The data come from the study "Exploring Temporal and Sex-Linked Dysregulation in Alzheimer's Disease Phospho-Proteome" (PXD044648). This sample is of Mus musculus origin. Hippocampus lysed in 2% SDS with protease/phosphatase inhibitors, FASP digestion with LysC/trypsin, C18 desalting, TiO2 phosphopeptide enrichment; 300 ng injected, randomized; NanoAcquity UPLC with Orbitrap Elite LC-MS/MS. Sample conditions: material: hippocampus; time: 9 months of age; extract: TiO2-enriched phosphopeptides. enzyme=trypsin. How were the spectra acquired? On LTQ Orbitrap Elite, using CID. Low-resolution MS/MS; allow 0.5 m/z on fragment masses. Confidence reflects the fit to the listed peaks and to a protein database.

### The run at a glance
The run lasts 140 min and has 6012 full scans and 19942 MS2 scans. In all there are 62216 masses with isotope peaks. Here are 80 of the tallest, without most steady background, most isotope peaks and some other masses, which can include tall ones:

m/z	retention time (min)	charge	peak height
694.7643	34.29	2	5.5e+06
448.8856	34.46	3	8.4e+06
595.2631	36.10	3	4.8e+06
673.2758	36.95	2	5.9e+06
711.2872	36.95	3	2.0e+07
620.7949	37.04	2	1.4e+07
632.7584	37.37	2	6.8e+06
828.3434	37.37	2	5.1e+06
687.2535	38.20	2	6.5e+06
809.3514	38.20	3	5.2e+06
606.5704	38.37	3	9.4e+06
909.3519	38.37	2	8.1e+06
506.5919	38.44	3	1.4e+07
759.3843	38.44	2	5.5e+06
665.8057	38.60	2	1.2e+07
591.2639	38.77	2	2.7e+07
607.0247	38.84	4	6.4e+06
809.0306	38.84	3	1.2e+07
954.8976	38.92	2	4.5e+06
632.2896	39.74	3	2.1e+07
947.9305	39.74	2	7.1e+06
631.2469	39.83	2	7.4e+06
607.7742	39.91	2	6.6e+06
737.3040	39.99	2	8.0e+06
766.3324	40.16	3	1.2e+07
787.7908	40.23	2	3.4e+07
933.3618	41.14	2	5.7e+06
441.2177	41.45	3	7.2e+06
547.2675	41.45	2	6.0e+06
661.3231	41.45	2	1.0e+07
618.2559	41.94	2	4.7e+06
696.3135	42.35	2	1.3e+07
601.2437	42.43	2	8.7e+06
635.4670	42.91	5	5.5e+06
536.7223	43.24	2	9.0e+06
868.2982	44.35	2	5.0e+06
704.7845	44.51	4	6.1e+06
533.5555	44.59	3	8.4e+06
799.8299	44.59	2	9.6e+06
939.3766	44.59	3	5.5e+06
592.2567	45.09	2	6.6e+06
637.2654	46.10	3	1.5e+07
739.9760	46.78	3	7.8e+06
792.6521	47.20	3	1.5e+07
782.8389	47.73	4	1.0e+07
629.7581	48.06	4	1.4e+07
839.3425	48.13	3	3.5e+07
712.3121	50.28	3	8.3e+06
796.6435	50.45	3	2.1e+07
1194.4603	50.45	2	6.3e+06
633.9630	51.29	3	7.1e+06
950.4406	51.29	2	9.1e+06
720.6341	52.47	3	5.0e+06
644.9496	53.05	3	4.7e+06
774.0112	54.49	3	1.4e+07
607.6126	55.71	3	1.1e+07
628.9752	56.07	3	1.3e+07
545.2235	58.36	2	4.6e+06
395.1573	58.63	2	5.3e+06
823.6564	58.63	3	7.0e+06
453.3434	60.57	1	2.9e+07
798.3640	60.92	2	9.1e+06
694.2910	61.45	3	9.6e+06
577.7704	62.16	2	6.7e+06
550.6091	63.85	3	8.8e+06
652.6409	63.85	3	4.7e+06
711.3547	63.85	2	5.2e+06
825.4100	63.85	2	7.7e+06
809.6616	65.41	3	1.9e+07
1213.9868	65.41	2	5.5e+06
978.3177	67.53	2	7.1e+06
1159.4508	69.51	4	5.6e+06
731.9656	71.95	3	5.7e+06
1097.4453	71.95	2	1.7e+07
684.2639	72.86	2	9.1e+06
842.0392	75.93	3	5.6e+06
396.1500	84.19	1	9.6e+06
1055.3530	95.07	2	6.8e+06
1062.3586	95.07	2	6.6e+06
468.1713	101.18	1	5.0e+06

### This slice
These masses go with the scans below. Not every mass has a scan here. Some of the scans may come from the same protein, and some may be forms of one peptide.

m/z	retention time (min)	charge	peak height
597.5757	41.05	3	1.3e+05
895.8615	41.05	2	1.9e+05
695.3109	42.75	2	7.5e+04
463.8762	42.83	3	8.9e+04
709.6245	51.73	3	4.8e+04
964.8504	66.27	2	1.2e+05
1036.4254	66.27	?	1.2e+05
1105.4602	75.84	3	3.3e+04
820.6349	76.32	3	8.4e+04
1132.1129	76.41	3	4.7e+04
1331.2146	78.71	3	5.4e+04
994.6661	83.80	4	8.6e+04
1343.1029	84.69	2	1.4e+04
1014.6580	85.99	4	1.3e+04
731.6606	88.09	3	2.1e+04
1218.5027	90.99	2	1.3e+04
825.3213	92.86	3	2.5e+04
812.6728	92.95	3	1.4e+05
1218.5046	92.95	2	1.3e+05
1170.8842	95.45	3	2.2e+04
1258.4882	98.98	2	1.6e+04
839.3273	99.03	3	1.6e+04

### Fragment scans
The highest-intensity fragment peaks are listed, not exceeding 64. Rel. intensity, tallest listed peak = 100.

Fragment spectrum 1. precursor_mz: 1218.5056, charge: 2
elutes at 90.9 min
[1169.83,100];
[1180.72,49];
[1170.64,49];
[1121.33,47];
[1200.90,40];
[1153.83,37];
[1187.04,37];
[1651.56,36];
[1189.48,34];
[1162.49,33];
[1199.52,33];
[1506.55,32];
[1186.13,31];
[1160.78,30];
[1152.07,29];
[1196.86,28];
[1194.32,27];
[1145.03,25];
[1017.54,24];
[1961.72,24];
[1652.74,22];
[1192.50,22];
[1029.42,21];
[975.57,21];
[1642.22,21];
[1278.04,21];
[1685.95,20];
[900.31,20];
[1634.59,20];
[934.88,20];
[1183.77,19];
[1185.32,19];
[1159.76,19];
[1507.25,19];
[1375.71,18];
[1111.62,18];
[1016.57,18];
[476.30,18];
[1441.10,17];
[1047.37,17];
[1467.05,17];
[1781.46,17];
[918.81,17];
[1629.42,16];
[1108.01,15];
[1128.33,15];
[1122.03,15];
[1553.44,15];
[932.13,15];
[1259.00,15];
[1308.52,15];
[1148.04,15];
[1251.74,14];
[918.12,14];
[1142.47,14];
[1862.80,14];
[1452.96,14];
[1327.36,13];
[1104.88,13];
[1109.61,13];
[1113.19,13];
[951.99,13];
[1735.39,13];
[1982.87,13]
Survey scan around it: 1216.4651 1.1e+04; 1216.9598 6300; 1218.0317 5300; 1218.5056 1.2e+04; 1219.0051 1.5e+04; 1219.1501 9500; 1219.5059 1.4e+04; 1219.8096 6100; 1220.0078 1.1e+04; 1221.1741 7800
First choice: (ac)-ASGDDSPIFEDDES(ph)PLYSLEK (0.80); alternatively (ac)-ASGDDSPIFEDDESPLYS(ph)LEK (0.05)
The site of the modification is ambiguous.
Fragment ions (best match): parent-H3PO4^2 = 1169.83 | y13 = 1651.56 | y13 iso1 = 1652.74 | y13-NH3 = 1634.59 | y11 = 1375.71 | y8 = 1016.57 | y4 = 476.30 | y9-H3PO4 = 1047.37 | b17-H3PO4 = 1862.80 | y20-H3PO4^2 = 1113.19

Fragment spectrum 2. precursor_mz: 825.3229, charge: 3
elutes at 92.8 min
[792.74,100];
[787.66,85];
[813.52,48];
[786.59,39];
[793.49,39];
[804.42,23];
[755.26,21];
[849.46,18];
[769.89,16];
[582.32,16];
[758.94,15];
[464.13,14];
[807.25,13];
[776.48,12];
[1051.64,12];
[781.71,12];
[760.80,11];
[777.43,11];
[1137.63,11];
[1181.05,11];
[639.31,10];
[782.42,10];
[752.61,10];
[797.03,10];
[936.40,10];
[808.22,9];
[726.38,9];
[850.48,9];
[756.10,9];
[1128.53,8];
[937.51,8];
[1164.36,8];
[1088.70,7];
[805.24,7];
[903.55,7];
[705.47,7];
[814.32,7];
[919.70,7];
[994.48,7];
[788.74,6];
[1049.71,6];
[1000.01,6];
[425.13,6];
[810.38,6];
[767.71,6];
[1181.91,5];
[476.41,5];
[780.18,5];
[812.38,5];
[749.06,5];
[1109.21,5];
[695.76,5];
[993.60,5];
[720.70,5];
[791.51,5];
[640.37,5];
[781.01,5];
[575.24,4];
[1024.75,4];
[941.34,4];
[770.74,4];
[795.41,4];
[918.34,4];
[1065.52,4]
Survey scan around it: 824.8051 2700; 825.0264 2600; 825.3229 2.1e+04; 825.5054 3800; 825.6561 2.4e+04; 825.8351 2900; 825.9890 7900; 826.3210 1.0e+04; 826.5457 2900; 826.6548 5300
First choice: AS(ph)GDDS(ph)PIFEDDESPLYSLEK (0.90)
Fragment ions: parent-H3PO4^3 = 792.74 | b14^2 = 813.52 | y13^2 = 786.59 | b14-H2O^2 = 804.42 | y7 = 849.46 | b13^2 = 769.89 | b13-H2O^2 = 760.80 | y5 = 639.31 | y6 = 752.61 | y8 = 936.40 | y7 iso1 = 850.48 | b20^2 = 1164.36 | b18-H3PO4^2 = 994.48 | b17^2 = 1000.01 | y4 = 476.41 | b13-H3PO4^2 = 720.70 | y5 iso1 = 640.37 | y9 = 1065.52

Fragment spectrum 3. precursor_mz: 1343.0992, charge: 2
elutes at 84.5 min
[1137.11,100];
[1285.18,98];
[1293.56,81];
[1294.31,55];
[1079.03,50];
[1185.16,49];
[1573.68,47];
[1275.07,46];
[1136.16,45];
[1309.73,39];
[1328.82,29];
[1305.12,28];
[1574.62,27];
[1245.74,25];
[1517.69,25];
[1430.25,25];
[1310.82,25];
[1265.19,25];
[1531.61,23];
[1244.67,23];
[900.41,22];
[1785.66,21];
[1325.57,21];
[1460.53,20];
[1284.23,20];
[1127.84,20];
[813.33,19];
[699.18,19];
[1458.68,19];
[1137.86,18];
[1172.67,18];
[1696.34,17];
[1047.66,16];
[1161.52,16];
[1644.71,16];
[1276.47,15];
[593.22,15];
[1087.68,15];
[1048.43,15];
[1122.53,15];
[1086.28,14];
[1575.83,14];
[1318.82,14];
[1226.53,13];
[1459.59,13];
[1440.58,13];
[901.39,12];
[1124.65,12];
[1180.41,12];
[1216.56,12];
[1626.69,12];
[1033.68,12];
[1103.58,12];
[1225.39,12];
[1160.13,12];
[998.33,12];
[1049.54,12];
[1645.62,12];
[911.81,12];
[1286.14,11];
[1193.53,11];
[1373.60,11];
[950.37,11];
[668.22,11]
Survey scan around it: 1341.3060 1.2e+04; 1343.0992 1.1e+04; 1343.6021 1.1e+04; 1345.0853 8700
First choice: EGLLPASDQEAGGPSDIFSSSS(ph)PLDK selected as M+1 (0.45); alternatively EGLLPASDQ(deam)EAGGPSDIFSSS(ph)SPLDK (0.25); alternatively EGLLPASDQEAGGPSDIFSSS(ph)SPLDK selected as M+1 (0.10); alternatively EGLLPASDQEAGGPSDIFSS(ph)SSPLDK selected as M+1 (0.05)
Fragment ions (best match): parent-H3PO4^2 = 1293.56 | y21-H2O^2 = 1079.03 | y15 = 1573.68 | y15 iso1 = 1574.62 | y8 = 900.41 | y7 = 813.33 | y9 = 1047.66 | y16 = 1644.71 | y8 iso1 = 901.39 | y16-H2O = 1626.69 | b13 = 1225.39 | y16 iso1 = 1645.62 | b7 = 668.22

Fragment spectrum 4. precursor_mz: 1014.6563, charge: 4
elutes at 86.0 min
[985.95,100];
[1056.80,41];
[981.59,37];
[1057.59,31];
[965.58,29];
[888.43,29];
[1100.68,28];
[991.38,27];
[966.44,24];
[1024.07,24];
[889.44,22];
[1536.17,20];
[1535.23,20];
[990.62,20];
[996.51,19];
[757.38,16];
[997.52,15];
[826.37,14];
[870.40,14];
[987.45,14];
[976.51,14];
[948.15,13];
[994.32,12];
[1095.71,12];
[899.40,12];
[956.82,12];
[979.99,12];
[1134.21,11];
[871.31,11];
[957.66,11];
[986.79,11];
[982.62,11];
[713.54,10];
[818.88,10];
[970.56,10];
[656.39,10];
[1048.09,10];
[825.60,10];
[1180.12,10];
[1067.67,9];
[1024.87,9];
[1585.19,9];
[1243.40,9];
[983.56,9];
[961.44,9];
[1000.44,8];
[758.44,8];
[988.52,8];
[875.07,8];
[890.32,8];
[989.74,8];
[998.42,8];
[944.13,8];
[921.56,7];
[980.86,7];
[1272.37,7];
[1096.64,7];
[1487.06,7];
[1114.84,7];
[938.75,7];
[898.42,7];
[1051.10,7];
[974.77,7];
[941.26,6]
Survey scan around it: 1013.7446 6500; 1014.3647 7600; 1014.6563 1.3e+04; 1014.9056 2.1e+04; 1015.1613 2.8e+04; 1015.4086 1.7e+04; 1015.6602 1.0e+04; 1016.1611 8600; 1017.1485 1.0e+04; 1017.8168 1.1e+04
First choice: IDEPNT(ph)PYHNMIGDDEDAYSDS(ph)EGNEVMTPDILAK (0.15); alternatively IDEPNT(ph)PYHNMIGDDEDAYS(ph)DSEGNEVMTPDILAK (0.15); alternatively IDEPNTPYHNMIGDDEDAYS(ph)DS(ph)EGNEVMTPDILAK (0.10)
The site of the modification is ambiguous.
Fragment ions (best match): y8 = 888.43 | b26^2 = 1535.23 | y7 = 757.38 | y8-H2O = 870.40 | y9 = 987.45 | y6 = 656.39 | b10-H2O = 1243.40 | b16^2 or y18-H3PO4^2 = 961.44 | y7 iso1 = 758.44 | y9 iso1 = 988.52 | y17^2 = 974.77

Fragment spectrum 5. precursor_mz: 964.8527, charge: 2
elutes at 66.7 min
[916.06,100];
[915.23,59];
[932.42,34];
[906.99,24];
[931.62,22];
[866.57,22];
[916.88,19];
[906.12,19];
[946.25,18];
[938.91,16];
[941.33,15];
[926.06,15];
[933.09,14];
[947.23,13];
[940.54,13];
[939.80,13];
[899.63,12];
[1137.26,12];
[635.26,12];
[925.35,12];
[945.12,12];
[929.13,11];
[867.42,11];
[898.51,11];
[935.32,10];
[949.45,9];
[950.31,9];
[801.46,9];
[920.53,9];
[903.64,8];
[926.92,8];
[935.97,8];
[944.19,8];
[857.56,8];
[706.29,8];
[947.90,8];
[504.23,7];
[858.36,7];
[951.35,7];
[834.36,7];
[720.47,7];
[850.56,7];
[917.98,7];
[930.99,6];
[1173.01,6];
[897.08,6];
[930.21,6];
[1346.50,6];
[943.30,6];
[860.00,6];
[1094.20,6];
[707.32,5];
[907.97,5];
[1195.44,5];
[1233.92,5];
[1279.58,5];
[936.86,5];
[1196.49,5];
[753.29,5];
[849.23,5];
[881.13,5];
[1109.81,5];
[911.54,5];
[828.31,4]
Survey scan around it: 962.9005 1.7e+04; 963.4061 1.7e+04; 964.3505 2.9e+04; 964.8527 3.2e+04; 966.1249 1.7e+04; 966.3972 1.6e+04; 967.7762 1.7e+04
First choice: DIGS(ph)ES(ph)TEDQAMEDIK selected as M+1 (0.45); alternatively DIGS(ph)EST(ph)EDQAMEDIK selected as M+1 (0.45); alternatively DIGSES(ph)T(ph)EDQAMEDIK selected as M+1 (0.05)
The site of the modification is ambiguous.
Fragment ions (best match): parent-H3PO4^2 = 915.23 | y8-NH3 = 932.42 | y15^2 = 906.99 | y5 = 635.26 | y8 = 949.45 | y14-H3PO4^2 = 801.46 | y6 = 706.29 | y4 = 504.23 | y7 = 834.36 | y11 = 1346.50 | b9 = 1094.20 | b11-H3PO4 = 1195.44 | b11-H3PO4 iso1 = 1196.49 | b8-H3PO4 = 881.13

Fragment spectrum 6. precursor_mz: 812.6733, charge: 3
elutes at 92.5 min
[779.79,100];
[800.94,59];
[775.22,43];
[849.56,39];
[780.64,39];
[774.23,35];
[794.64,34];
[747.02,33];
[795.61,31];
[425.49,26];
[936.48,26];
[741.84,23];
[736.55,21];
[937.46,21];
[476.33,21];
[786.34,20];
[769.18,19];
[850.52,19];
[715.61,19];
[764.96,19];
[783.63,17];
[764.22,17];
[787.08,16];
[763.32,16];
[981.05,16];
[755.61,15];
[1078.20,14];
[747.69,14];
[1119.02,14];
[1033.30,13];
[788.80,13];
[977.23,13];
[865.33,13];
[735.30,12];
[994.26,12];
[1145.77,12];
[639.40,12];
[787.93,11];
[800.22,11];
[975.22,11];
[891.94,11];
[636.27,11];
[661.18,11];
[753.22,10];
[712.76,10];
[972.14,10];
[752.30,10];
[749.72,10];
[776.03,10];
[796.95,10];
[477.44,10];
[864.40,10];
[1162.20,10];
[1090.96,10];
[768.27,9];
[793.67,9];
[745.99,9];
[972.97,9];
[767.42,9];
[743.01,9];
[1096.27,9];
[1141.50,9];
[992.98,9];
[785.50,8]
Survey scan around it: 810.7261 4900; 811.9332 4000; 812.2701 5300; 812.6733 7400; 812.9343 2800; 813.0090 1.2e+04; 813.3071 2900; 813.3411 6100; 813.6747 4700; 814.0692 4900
Relative to scan 2, this peptide measures about 37.95 Da lighter. The peaks in common include that scan's y4, y5, y7, y8 and y13^2. Shifted by that mass, divided by the ion's charge: scan 2's b14^2 to 794.64, b17^2 to 981.05, b20^2 to 1145.77.
First choice: (ac)-ASGDDS(ph)PIFEDDESPLYSLEK (0.90); alternatively (ac)-AS(ph)GDDSPIFEDDESPLYSLEK (0.10)
The site of the modification is ambiguous.
Fragment ions (best match): parent-H3PO4^3 = 779.79 | y7 = 849.56 | b14^2 = 794.64 | y8 = 936.48 | y4 = 476.33 | y13^2 = 786.34 | b17^2 = 981.05 | b8 = 865.33 | b20^2 = 1145.77 | y5 = 639.40 | y16^2 = 975.22 | b7 or y6 = 752.30 | y20^2 = 1162.20 | b8-H3PO4 = 767.42 | b10 = 1141.50

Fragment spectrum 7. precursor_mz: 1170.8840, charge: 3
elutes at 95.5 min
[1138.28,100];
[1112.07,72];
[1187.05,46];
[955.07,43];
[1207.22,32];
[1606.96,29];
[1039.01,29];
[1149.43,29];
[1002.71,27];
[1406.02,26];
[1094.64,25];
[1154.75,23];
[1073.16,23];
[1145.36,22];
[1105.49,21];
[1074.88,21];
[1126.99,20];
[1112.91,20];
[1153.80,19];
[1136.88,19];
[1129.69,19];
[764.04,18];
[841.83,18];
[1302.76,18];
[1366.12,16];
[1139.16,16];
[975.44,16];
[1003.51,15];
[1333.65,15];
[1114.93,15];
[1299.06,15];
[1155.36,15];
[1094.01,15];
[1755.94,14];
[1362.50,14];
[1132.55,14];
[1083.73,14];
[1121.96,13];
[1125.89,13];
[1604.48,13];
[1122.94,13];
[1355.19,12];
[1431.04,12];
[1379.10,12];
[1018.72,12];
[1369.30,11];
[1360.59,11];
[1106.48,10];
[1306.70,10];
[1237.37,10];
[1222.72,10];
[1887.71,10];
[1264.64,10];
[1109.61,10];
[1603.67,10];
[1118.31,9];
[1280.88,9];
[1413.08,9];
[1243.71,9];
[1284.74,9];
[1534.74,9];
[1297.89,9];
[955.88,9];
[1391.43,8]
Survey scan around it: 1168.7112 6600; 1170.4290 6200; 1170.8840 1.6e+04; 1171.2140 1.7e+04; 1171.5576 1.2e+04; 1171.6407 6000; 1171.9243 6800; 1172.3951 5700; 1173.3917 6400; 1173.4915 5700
First choice: GLEPGVFTLAEEDDEPEGPPGS(ph)PGPEPQTVLLR selected as M+1 (0.30)
Fragment ions: parent-H3PO4^3 = 1138.28 | y26^2 or b28-H3PO4^2 = 1406.02 | b26-H2O^2 = 1333.65 | y24^2 = 1299.06 | y25^2 = 1355.19 | y10 = 1109.61 | b12 = 1243.71 | b27^2 = 1391.43

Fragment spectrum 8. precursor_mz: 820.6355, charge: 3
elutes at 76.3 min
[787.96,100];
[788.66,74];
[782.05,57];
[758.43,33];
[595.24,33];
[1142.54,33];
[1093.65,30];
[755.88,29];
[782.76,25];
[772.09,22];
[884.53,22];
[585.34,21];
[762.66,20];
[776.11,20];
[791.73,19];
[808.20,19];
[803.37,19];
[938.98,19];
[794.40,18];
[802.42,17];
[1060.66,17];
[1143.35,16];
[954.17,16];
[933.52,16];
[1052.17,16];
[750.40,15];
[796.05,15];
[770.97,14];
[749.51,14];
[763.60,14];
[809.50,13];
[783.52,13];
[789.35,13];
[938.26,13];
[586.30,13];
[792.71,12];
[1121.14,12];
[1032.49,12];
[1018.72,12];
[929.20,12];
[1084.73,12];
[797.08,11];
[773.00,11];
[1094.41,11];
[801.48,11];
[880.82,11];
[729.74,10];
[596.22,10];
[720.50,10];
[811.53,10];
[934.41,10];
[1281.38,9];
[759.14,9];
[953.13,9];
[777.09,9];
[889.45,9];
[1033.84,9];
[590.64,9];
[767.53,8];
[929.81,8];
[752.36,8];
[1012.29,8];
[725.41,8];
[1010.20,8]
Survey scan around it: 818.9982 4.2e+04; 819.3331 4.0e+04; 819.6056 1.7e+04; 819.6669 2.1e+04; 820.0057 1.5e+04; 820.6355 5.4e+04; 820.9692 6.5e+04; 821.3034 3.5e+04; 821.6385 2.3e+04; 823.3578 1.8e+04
First choice: SVIEGVDEDS(ph)DLS(ph)DDEPSAYSA (0.50)
Fragment ions: parent-H3PO4^3 = 787.96 | y6 = 595.24 | b20^2 = 1142.54 | b20-H3PO4^2 = 1093.65 | b16-H3PO4^2 = 884.53 | b6 = 585.34 | y9 = 954.17 | y6 iso1 = 596.22

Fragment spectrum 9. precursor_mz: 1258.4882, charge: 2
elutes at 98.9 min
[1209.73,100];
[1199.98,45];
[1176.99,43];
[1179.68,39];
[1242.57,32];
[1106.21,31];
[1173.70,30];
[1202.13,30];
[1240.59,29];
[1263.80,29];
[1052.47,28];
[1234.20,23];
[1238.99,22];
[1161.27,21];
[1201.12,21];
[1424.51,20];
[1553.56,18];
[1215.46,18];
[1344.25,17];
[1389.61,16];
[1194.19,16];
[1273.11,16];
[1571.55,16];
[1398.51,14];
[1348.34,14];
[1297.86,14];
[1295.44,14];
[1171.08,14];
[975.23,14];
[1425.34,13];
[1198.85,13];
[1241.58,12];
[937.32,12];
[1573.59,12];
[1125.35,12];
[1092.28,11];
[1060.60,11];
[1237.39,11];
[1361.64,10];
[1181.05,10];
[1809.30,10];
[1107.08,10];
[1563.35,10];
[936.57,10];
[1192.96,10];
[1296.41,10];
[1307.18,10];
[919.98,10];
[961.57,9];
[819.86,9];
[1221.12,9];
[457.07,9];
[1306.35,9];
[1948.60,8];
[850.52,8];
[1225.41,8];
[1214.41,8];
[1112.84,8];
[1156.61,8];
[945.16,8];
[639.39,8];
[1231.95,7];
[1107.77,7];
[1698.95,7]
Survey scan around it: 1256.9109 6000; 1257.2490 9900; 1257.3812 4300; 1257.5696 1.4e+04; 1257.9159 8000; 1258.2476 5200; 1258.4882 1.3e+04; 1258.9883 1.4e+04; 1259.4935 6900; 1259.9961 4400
Relative to scan 6, this peptide measures about 79.96 Da heavier. The peaks in common include that scan's y5, y8 and y16^2. Shifted by that mass, divided by the ion's charge: scan 6's b8 to 945.16, y20^2 to 1202.13.
First choice: (ac)-AS(ph)GDDS(ph)PIFEDDESPLYSLEK (0.90)
Fragment ions: parent-H3PO4^2 = 1209.73 | y20^2 = 1202.13 | y12 = 1424.51 | y13 = 1571.55 | y11 = 1295.44 | y16^2 = 975.23 | y12 iso1 = 1425.34 | b9 = 1092.28 | y8 = 936.57 | y11 iso1 = 1296.41 | y16 = 1948.60 | b8 = 945.16 | y5 = 639.39

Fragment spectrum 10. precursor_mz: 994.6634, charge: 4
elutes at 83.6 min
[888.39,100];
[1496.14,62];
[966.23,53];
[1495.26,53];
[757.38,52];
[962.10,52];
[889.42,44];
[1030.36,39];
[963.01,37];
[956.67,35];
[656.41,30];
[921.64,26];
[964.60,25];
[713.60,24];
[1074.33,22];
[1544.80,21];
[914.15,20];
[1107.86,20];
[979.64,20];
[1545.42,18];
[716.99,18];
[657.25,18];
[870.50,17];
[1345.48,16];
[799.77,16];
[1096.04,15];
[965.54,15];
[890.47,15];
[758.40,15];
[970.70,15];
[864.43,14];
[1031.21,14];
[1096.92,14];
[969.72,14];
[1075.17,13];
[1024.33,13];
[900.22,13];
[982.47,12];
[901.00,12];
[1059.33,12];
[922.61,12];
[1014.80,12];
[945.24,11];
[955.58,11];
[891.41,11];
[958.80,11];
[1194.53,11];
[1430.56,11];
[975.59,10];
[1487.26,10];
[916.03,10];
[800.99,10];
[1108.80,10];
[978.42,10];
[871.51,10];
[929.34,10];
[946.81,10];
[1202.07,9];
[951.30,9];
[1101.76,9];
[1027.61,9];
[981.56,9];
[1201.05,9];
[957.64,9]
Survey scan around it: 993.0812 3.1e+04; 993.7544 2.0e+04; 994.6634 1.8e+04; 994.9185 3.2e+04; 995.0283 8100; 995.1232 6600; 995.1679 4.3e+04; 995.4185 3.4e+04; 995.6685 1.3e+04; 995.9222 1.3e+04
First choice: IDEPNTPYHNMIGDDEDAYSDS(ph)EGNEVMTPDILAK (0.25); alternatively IDEPNT(ph)PYHNMIGDDEDAYSDSEGNEVMTPDILAK (0.20); alternatively IDEPNTPYHNMIGDDEDAYS(ph)DSEGNEVMTPDILAK (0.15); alternatively IDEPNTPYHNMIGDDEDAY(ph)SDSEGNEVMTPDILAK (0.15)
The site of the modification is ambiguous.
Fragment ions (best match): y8 = 888.39 | b26^2 = 1495.26 | y7 = 757.38 | y8 iso1 = 889.42 | y6 = 656.41 | b16^2 = 921.64 | b27^2 = 1544.80 | y8-H2O = 870.50 | b19^2 = 1096.04 | y7 iso1 = 758.40 | b25^2 = 1430.56 | y8-H2O iso1 = 871.51

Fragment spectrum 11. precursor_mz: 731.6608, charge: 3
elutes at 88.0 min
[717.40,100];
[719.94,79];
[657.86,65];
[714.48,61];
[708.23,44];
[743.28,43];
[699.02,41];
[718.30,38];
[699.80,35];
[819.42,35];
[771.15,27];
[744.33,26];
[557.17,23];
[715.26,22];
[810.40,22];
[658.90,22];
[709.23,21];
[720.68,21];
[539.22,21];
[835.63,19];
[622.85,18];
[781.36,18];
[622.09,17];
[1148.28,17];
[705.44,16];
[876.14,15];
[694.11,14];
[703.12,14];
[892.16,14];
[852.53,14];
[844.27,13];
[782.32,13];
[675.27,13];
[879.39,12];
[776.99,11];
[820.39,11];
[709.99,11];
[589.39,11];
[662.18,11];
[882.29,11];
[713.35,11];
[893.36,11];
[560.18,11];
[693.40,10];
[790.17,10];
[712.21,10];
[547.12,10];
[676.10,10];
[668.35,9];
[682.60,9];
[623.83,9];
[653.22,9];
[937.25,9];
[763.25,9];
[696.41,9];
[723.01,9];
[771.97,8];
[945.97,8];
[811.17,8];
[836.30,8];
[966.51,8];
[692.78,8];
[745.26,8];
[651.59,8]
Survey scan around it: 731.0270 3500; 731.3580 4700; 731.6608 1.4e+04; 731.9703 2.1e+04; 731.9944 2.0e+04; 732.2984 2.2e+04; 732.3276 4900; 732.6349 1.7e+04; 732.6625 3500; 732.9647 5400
First choice: SGS(ph)IVELLAGGGSSC(cam)S(ph)PVLSR (0.25); alternatively S(ph)GSIVELLAGGGSSC(cam)S(ph)PVLSR (0.20); alternatively S(ph)GSIVELLAGGGSSC(cam)SPVLS(ph)R (0.20); alternatively SGS(ph)IVELLAGGGSSC(cam)SPVLS(ph)R (0.20)
The site of the modification is ambiguous.
Fragment ions (best match): y13^2 = 657.86 | y14^2 = 714.48 | parent-H3PO4^3 = 699.02 | y15^2 = 771.15 | y16^2 = 835.63 | b8-H3PO4 = 781.36 | b9-H3PO4 = 852.53 | b8 = 879.39 | b7-H3PO4 = 668.35 | b6 = 653.22 | y17-H3PO4^2 = 836.30

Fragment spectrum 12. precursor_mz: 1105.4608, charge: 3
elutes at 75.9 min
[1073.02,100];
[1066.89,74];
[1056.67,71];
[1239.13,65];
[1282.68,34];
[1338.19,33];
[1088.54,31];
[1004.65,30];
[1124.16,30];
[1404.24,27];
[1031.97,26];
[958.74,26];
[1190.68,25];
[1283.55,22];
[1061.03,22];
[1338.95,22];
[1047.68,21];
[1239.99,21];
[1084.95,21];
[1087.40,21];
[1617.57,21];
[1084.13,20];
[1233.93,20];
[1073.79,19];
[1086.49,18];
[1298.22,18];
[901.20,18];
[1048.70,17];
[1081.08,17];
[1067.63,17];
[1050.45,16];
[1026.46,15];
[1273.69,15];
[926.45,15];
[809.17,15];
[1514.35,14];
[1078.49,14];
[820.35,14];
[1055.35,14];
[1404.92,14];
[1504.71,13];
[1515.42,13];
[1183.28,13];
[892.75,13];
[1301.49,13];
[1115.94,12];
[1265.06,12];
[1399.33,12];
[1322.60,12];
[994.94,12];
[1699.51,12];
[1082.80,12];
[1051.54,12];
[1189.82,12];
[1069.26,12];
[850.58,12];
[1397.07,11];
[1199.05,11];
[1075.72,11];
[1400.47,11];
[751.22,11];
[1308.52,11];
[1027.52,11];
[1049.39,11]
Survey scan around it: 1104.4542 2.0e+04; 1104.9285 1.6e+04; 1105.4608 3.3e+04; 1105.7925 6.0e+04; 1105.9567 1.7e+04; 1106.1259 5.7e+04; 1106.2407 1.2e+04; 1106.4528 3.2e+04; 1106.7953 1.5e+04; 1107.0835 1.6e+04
First choice: GYSSLDQSPDEKPLVALDTDS(ph)DDDFDM(ox)SR (0.65); alternatively GYSSLDQSPDEKPLVALDTDSDDDFDM(ox)S(ph)R (0.30)
The site of the modification is ambiguous.
Fragment ions (best match): parent-H3PO4^3 = 1073.02 | b20^2 = 1066.89 | y21^2 = 1239.13 | y22^2 = 1282.68 | y17^2 = 1004.65 | y24^2 = 1404.24 | b18^2 = 958.74 | y20^2 = 1190.68 | y19-H3PO4^2 = 1084.13 | y7 or b17^2 = 901.20 | b10 = 1050.45 | b24-H3PO4^2 or y22-H2O^2 = 1273.69 | b15^2 = 809.17 | y12 = 1514.35 | y12 iso1 = 1515.42 | y9 = 1183.28 | y11-H3PO4 = 1301.49 | b23^2 = 1265.06 | y11 = 1399.33 | b24^2 = 1322.60 | b10 iso1 = 1051.54 | y11 iso1 = 1400.47 | b7 = 751.22

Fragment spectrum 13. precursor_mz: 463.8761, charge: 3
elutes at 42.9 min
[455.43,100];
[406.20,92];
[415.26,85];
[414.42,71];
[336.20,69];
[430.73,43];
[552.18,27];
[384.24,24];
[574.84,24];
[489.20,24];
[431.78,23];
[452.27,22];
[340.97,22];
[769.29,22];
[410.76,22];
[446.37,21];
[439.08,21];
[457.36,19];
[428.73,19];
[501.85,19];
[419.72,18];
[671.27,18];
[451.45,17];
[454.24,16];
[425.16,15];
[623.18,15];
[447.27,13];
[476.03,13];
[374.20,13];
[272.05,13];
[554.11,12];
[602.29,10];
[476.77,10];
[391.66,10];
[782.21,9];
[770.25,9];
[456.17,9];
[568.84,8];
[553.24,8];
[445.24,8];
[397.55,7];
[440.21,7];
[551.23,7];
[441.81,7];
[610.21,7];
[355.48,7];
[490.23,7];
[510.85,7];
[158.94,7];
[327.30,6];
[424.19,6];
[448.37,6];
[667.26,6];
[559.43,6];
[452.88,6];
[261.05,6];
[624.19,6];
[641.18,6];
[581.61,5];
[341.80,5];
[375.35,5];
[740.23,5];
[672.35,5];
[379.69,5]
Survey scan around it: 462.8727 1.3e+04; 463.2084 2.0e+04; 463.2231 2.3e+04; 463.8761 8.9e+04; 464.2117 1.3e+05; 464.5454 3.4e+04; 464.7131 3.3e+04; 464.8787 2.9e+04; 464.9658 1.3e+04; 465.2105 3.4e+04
First choice: RDSTYSQLS(ph)PR (0.98)
Fragment ions: y4 = 552.18 | y6^2 = 384.24 | b7-H2O^2 = 410.76 | y3 = 439.08 | b7^2 = 419.72 | y4-H3PO4 = 454.24 | b5 = 623.18 | b2 or y2 = 272.05 | y4 iso1 = 553.24 | y3 iso1 = 440.21 | b10-H3PO4^2 = 559.43 | b5 iso1 = 624.19

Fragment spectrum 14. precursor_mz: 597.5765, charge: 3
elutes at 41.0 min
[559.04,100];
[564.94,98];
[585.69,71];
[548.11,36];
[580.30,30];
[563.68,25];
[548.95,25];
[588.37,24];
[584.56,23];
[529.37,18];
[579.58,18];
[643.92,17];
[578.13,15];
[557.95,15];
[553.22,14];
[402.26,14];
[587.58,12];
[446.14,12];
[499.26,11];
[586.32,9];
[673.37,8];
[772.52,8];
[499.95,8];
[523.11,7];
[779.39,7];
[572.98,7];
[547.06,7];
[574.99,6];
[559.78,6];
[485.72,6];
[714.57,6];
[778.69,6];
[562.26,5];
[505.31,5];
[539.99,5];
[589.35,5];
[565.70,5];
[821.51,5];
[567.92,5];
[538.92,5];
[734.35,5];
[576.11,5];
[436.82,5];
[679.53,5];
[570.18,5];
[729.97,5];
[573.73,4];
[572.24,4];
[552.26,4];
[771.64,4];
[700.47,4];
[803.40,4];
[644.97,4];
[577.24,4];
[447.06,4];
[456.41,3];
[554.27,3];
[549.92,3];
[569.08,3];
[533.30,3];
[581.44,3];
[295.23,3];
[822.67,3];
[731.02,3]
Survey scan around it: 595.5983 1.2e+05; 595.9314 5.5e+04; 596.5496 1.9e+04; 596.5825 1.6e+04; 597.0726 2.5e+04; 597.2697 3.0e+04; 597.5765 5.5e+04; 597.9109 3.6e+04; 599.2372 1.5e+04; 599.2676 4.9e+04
First choice: SENSSTQSS(ph)PEMPTTK (0.90)
Fragment ions: b11-H3PO4^2 = 559.04 | parent-H3PO4^3 = 564.94 | b6-H2O = 588.37 | y9^2 = 529.37 | y11^2 = 643.92 | y7^2 or b8-H2O^2 = 402.26 | y4 = 446.14 | b12^2 = 673.37 | b14^2 = 772.52 | b5 = 505.31 | b6-H2O iso1 = 589.35 | b7 = 734.35 | y4 iso1 = 447.06

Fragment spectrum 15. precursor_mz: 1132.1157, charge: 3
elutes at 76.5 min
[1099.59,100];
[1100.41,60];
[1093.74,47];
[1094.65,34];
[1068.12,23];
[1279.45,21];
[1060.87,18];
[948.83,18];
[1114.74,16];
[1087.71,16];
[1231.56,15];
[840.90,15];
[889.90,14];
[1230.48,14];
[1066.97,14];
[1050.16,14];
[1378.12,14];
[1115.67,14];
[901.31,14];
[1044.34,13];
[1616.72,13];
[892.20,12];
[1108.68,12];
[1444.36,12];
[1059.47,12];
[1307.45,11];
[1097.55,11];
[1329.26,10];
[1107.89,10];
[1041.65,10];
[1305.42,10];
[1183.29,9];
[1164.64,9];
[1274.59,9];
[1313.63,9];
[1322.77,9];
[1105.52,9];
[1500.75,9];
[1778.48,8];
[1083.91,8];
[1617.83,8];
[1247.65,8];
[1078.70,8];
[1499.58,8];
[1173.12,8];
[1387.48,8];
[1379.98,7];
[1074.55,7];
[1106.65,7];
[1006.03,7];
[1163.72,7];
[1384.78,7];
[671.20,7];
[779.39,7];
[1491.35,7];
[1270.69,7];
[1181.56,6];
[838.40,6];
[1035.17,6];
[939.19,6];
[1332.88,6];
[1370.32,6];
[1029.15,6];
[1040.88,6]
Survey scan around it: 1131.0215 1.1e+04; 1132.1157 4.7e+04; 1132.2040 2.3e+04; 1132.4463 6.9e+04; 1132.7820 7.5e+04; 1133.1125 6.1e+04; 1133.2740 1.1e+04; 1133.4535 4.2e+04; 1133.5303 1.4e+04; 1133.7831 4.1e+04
First choice: GYSSLDQSPDEKPLVALDT(ph)DS(ph)DDDFDM(ox)SR (0.90)
Fragment ions: parent-H3PO4^3 = 1099.59 | y21^2 or a12 = 1279.45 | y14-H3PO4^2 = 840.90 | y14^2 = 889.90 | y20^2 = 1230.48 | y7 = 901.31 | y17^2 = 1044.34 | b15 = 1616.72 | y18^2 = 1108.68 | y24^2 or b26-H3PO4^2 = 1444.36 | y18-H3PO4^2 = 1059.47 | b12 = 1307.45 | b20-H2O^2 = 1097.55 | b23^2 = 1305.42 | y9 = 1183.29 | b24-H3PO4^2 or y22-H2O^2 = 1313.63 | y22^2 = 1322.77 | y25^2 = 1500.75 | y14 = 1778.48 | b15 iso1 = 1617.83 | b22^2 = 1247.65 | b14-H2O = 1499.58 | y19^2 = 1173.12 | y5 = 671.20 | b8 = 838.40 | y15^2 = 939.19

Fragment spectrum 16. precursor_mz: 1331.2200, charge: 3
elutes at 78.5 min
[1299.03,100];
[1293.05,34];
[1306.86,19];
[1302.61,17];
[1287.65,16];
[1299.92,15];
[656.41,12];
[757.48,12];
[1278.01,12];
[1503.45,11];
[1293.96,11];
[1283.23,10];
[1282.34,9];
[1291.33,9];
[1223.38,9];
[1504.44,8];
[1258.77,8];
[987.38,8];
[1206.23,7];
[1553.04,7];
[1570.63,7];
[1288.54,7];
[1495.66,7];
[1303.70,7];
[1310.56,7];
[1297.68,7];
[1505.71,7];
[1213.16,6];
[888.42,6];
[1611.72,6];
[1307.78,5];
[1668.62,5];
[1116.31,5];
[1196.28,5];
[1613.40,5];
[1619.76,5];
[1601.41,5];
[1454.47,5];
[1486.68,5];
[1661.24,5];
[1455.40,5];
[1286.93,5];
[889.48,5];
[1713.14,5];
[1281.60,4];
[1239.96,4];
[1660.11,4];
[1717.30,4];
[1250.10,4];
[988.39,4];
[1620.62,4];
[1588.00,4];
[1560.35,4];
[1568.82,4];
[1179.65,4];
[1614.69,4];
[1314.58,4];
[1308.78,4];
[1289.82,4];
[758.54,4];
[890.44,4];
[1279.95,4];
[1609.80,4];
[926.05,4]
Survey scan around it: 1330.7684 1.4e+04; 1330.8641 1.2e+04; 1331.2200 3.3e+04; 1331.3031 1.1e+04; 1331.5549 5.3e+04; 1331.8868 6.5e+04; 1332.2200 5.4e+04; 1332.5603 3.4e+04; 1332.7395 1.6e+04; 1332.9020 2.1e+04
First choice: IDEPNT(ph)PYHNM(ox)IGDDEDAYSDSEGNEVMTPDILAK (0.55); alternatively IDEPNTPYHNM(ox)IGDDEDAYS(ph)DSEGNEVMTPDILAK (0.20); alternatively IDEPNTPYHNM(ox)IGDDEDAYSDS(ph)EGNEVMTPDILAK (0.10)
The site of the modification is ambiguous.
Fragment ions (best match): parent-H3PO4^3 = 1299.03 | y24^2 = 1293.05 | y12 = 1287.65 | y6 = 656.41 | y7 = 757.48 | b11-H3PO4 = 1310.56 | y8 = 888.42 | b29-H3PO4^2 = 1619.76 | y14-NH3 = 1486.68 | b22-H3PO4^2 = 1239.96 | b30^2 = 1717.30 | y7 iso1 = 758.54

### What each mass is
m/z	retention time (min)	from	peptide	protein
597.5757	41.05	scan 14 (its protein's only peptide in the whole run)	SENSSTQSS(ph)PEMPTTK	Rap1gap (rests on one peptide)
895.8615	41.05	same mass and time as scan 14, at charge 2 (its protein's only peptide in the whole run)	SENSSTQSS(ph)PEMPTTK	Rap1gap (rests on one peptide)
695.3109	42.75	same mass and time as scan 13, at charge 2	RDSTYSQLS(ph)PR	Elfn2
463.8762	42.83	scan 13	RDSTYSQLS(ph)PR	Elfn2
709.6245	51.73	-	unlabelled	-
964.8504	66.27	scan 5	DIGS(ph)ES(ph)TEDQAMEDIK selected as M+1 (site uncertain)	CSN1S1 of Bos taurus, a contaminant
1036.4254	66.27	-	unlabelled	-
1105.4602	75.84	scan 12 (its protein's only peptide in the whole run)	GYSSLDQSPDEKPLVALDTDS(ph)DDDFDM(ox)SR (site uncertain)	Fam219a (rests on one peptide)
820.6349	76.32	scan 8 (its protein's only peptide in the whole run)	SVIEGVDEDS(ph)DLS(ph)DDEPSAYSA (only a guess)	Lmbrd1, if the peptide is right (rests on one peptide)
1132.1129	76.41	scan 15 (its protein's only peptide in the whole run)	GYSSLDQSPDEKPLVALDT(ph)DS(ph)DDDFDM(ox)SR	Fam219a (rests on one peptide)
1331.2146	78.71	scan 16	IDEPNT(ph)PYHNM(ox)IGDDEDAYSDSEGNEVMTPDILAK (site uncertain)	Ppp1r2
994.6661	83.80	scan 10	IDEPNTPYHNMIGDDEDAYSDS(ph)EGNEVMTPDILAK (only a guess)	Ppp1r2, if the peptide is right
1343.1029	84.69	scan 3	EGLLPASDQEAGGPSDIFSSSS(ph)PLDK selected as M+1 (modification uncertain)	Washc2
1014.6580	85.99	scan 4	IDEPNT(ph)PYHNMIGDDEDAYSDS(ph)EGNEVMTPDILAK (only a guess)	Ppp1r2, if the peptide is right
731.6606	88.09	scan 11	SGS(ph)IVELLAGGGSSC(cam)S(ph)PVLSR (site uncertain)	Htt
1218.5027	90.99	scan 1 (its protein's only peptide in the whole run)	(ac)-ASGDDSPIFEDDES(ph)PLYSLEK (site uncertain)	Faim (rests on one peptide)
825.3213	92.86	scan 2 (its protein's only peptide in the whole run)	AS(ph)GDDS(ph)PIFEDDESPLYSLEK	Faim (rests on one peptide)
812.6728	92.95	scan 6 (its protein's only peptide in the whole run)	(ac)-ASGDDS(ph)PIFEDDESPLYSLEK (site uncertain)	Faim (rests on one peptide)
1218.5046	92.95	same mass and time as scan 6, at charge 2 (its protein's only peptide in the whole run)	(ac)-ASGDDS(ph)PIFEDDESPLYSLEK (site uncertain)	Faim (rests on one peptide)
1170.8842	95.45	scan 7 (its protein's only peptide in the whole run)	GLEPGVFTLAEEDDEPEGPPGS(ph)PGPEPQTVLLR selected as M+1 (only a guess)	Ano8, if the peptide is right (rests on one peptide)
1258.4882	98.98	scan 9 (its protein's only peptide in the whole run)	(ac)-AS(ph)GDDS(ph)PIFEDDESPLYSLEK	Faim (rests on one peptide)
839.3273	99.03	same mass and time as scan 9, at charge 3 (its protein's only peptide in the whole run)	(ac)-AS(ph)GDDS(ph)PIFEDDESPLYSLEK	Faim (rests on one peptide)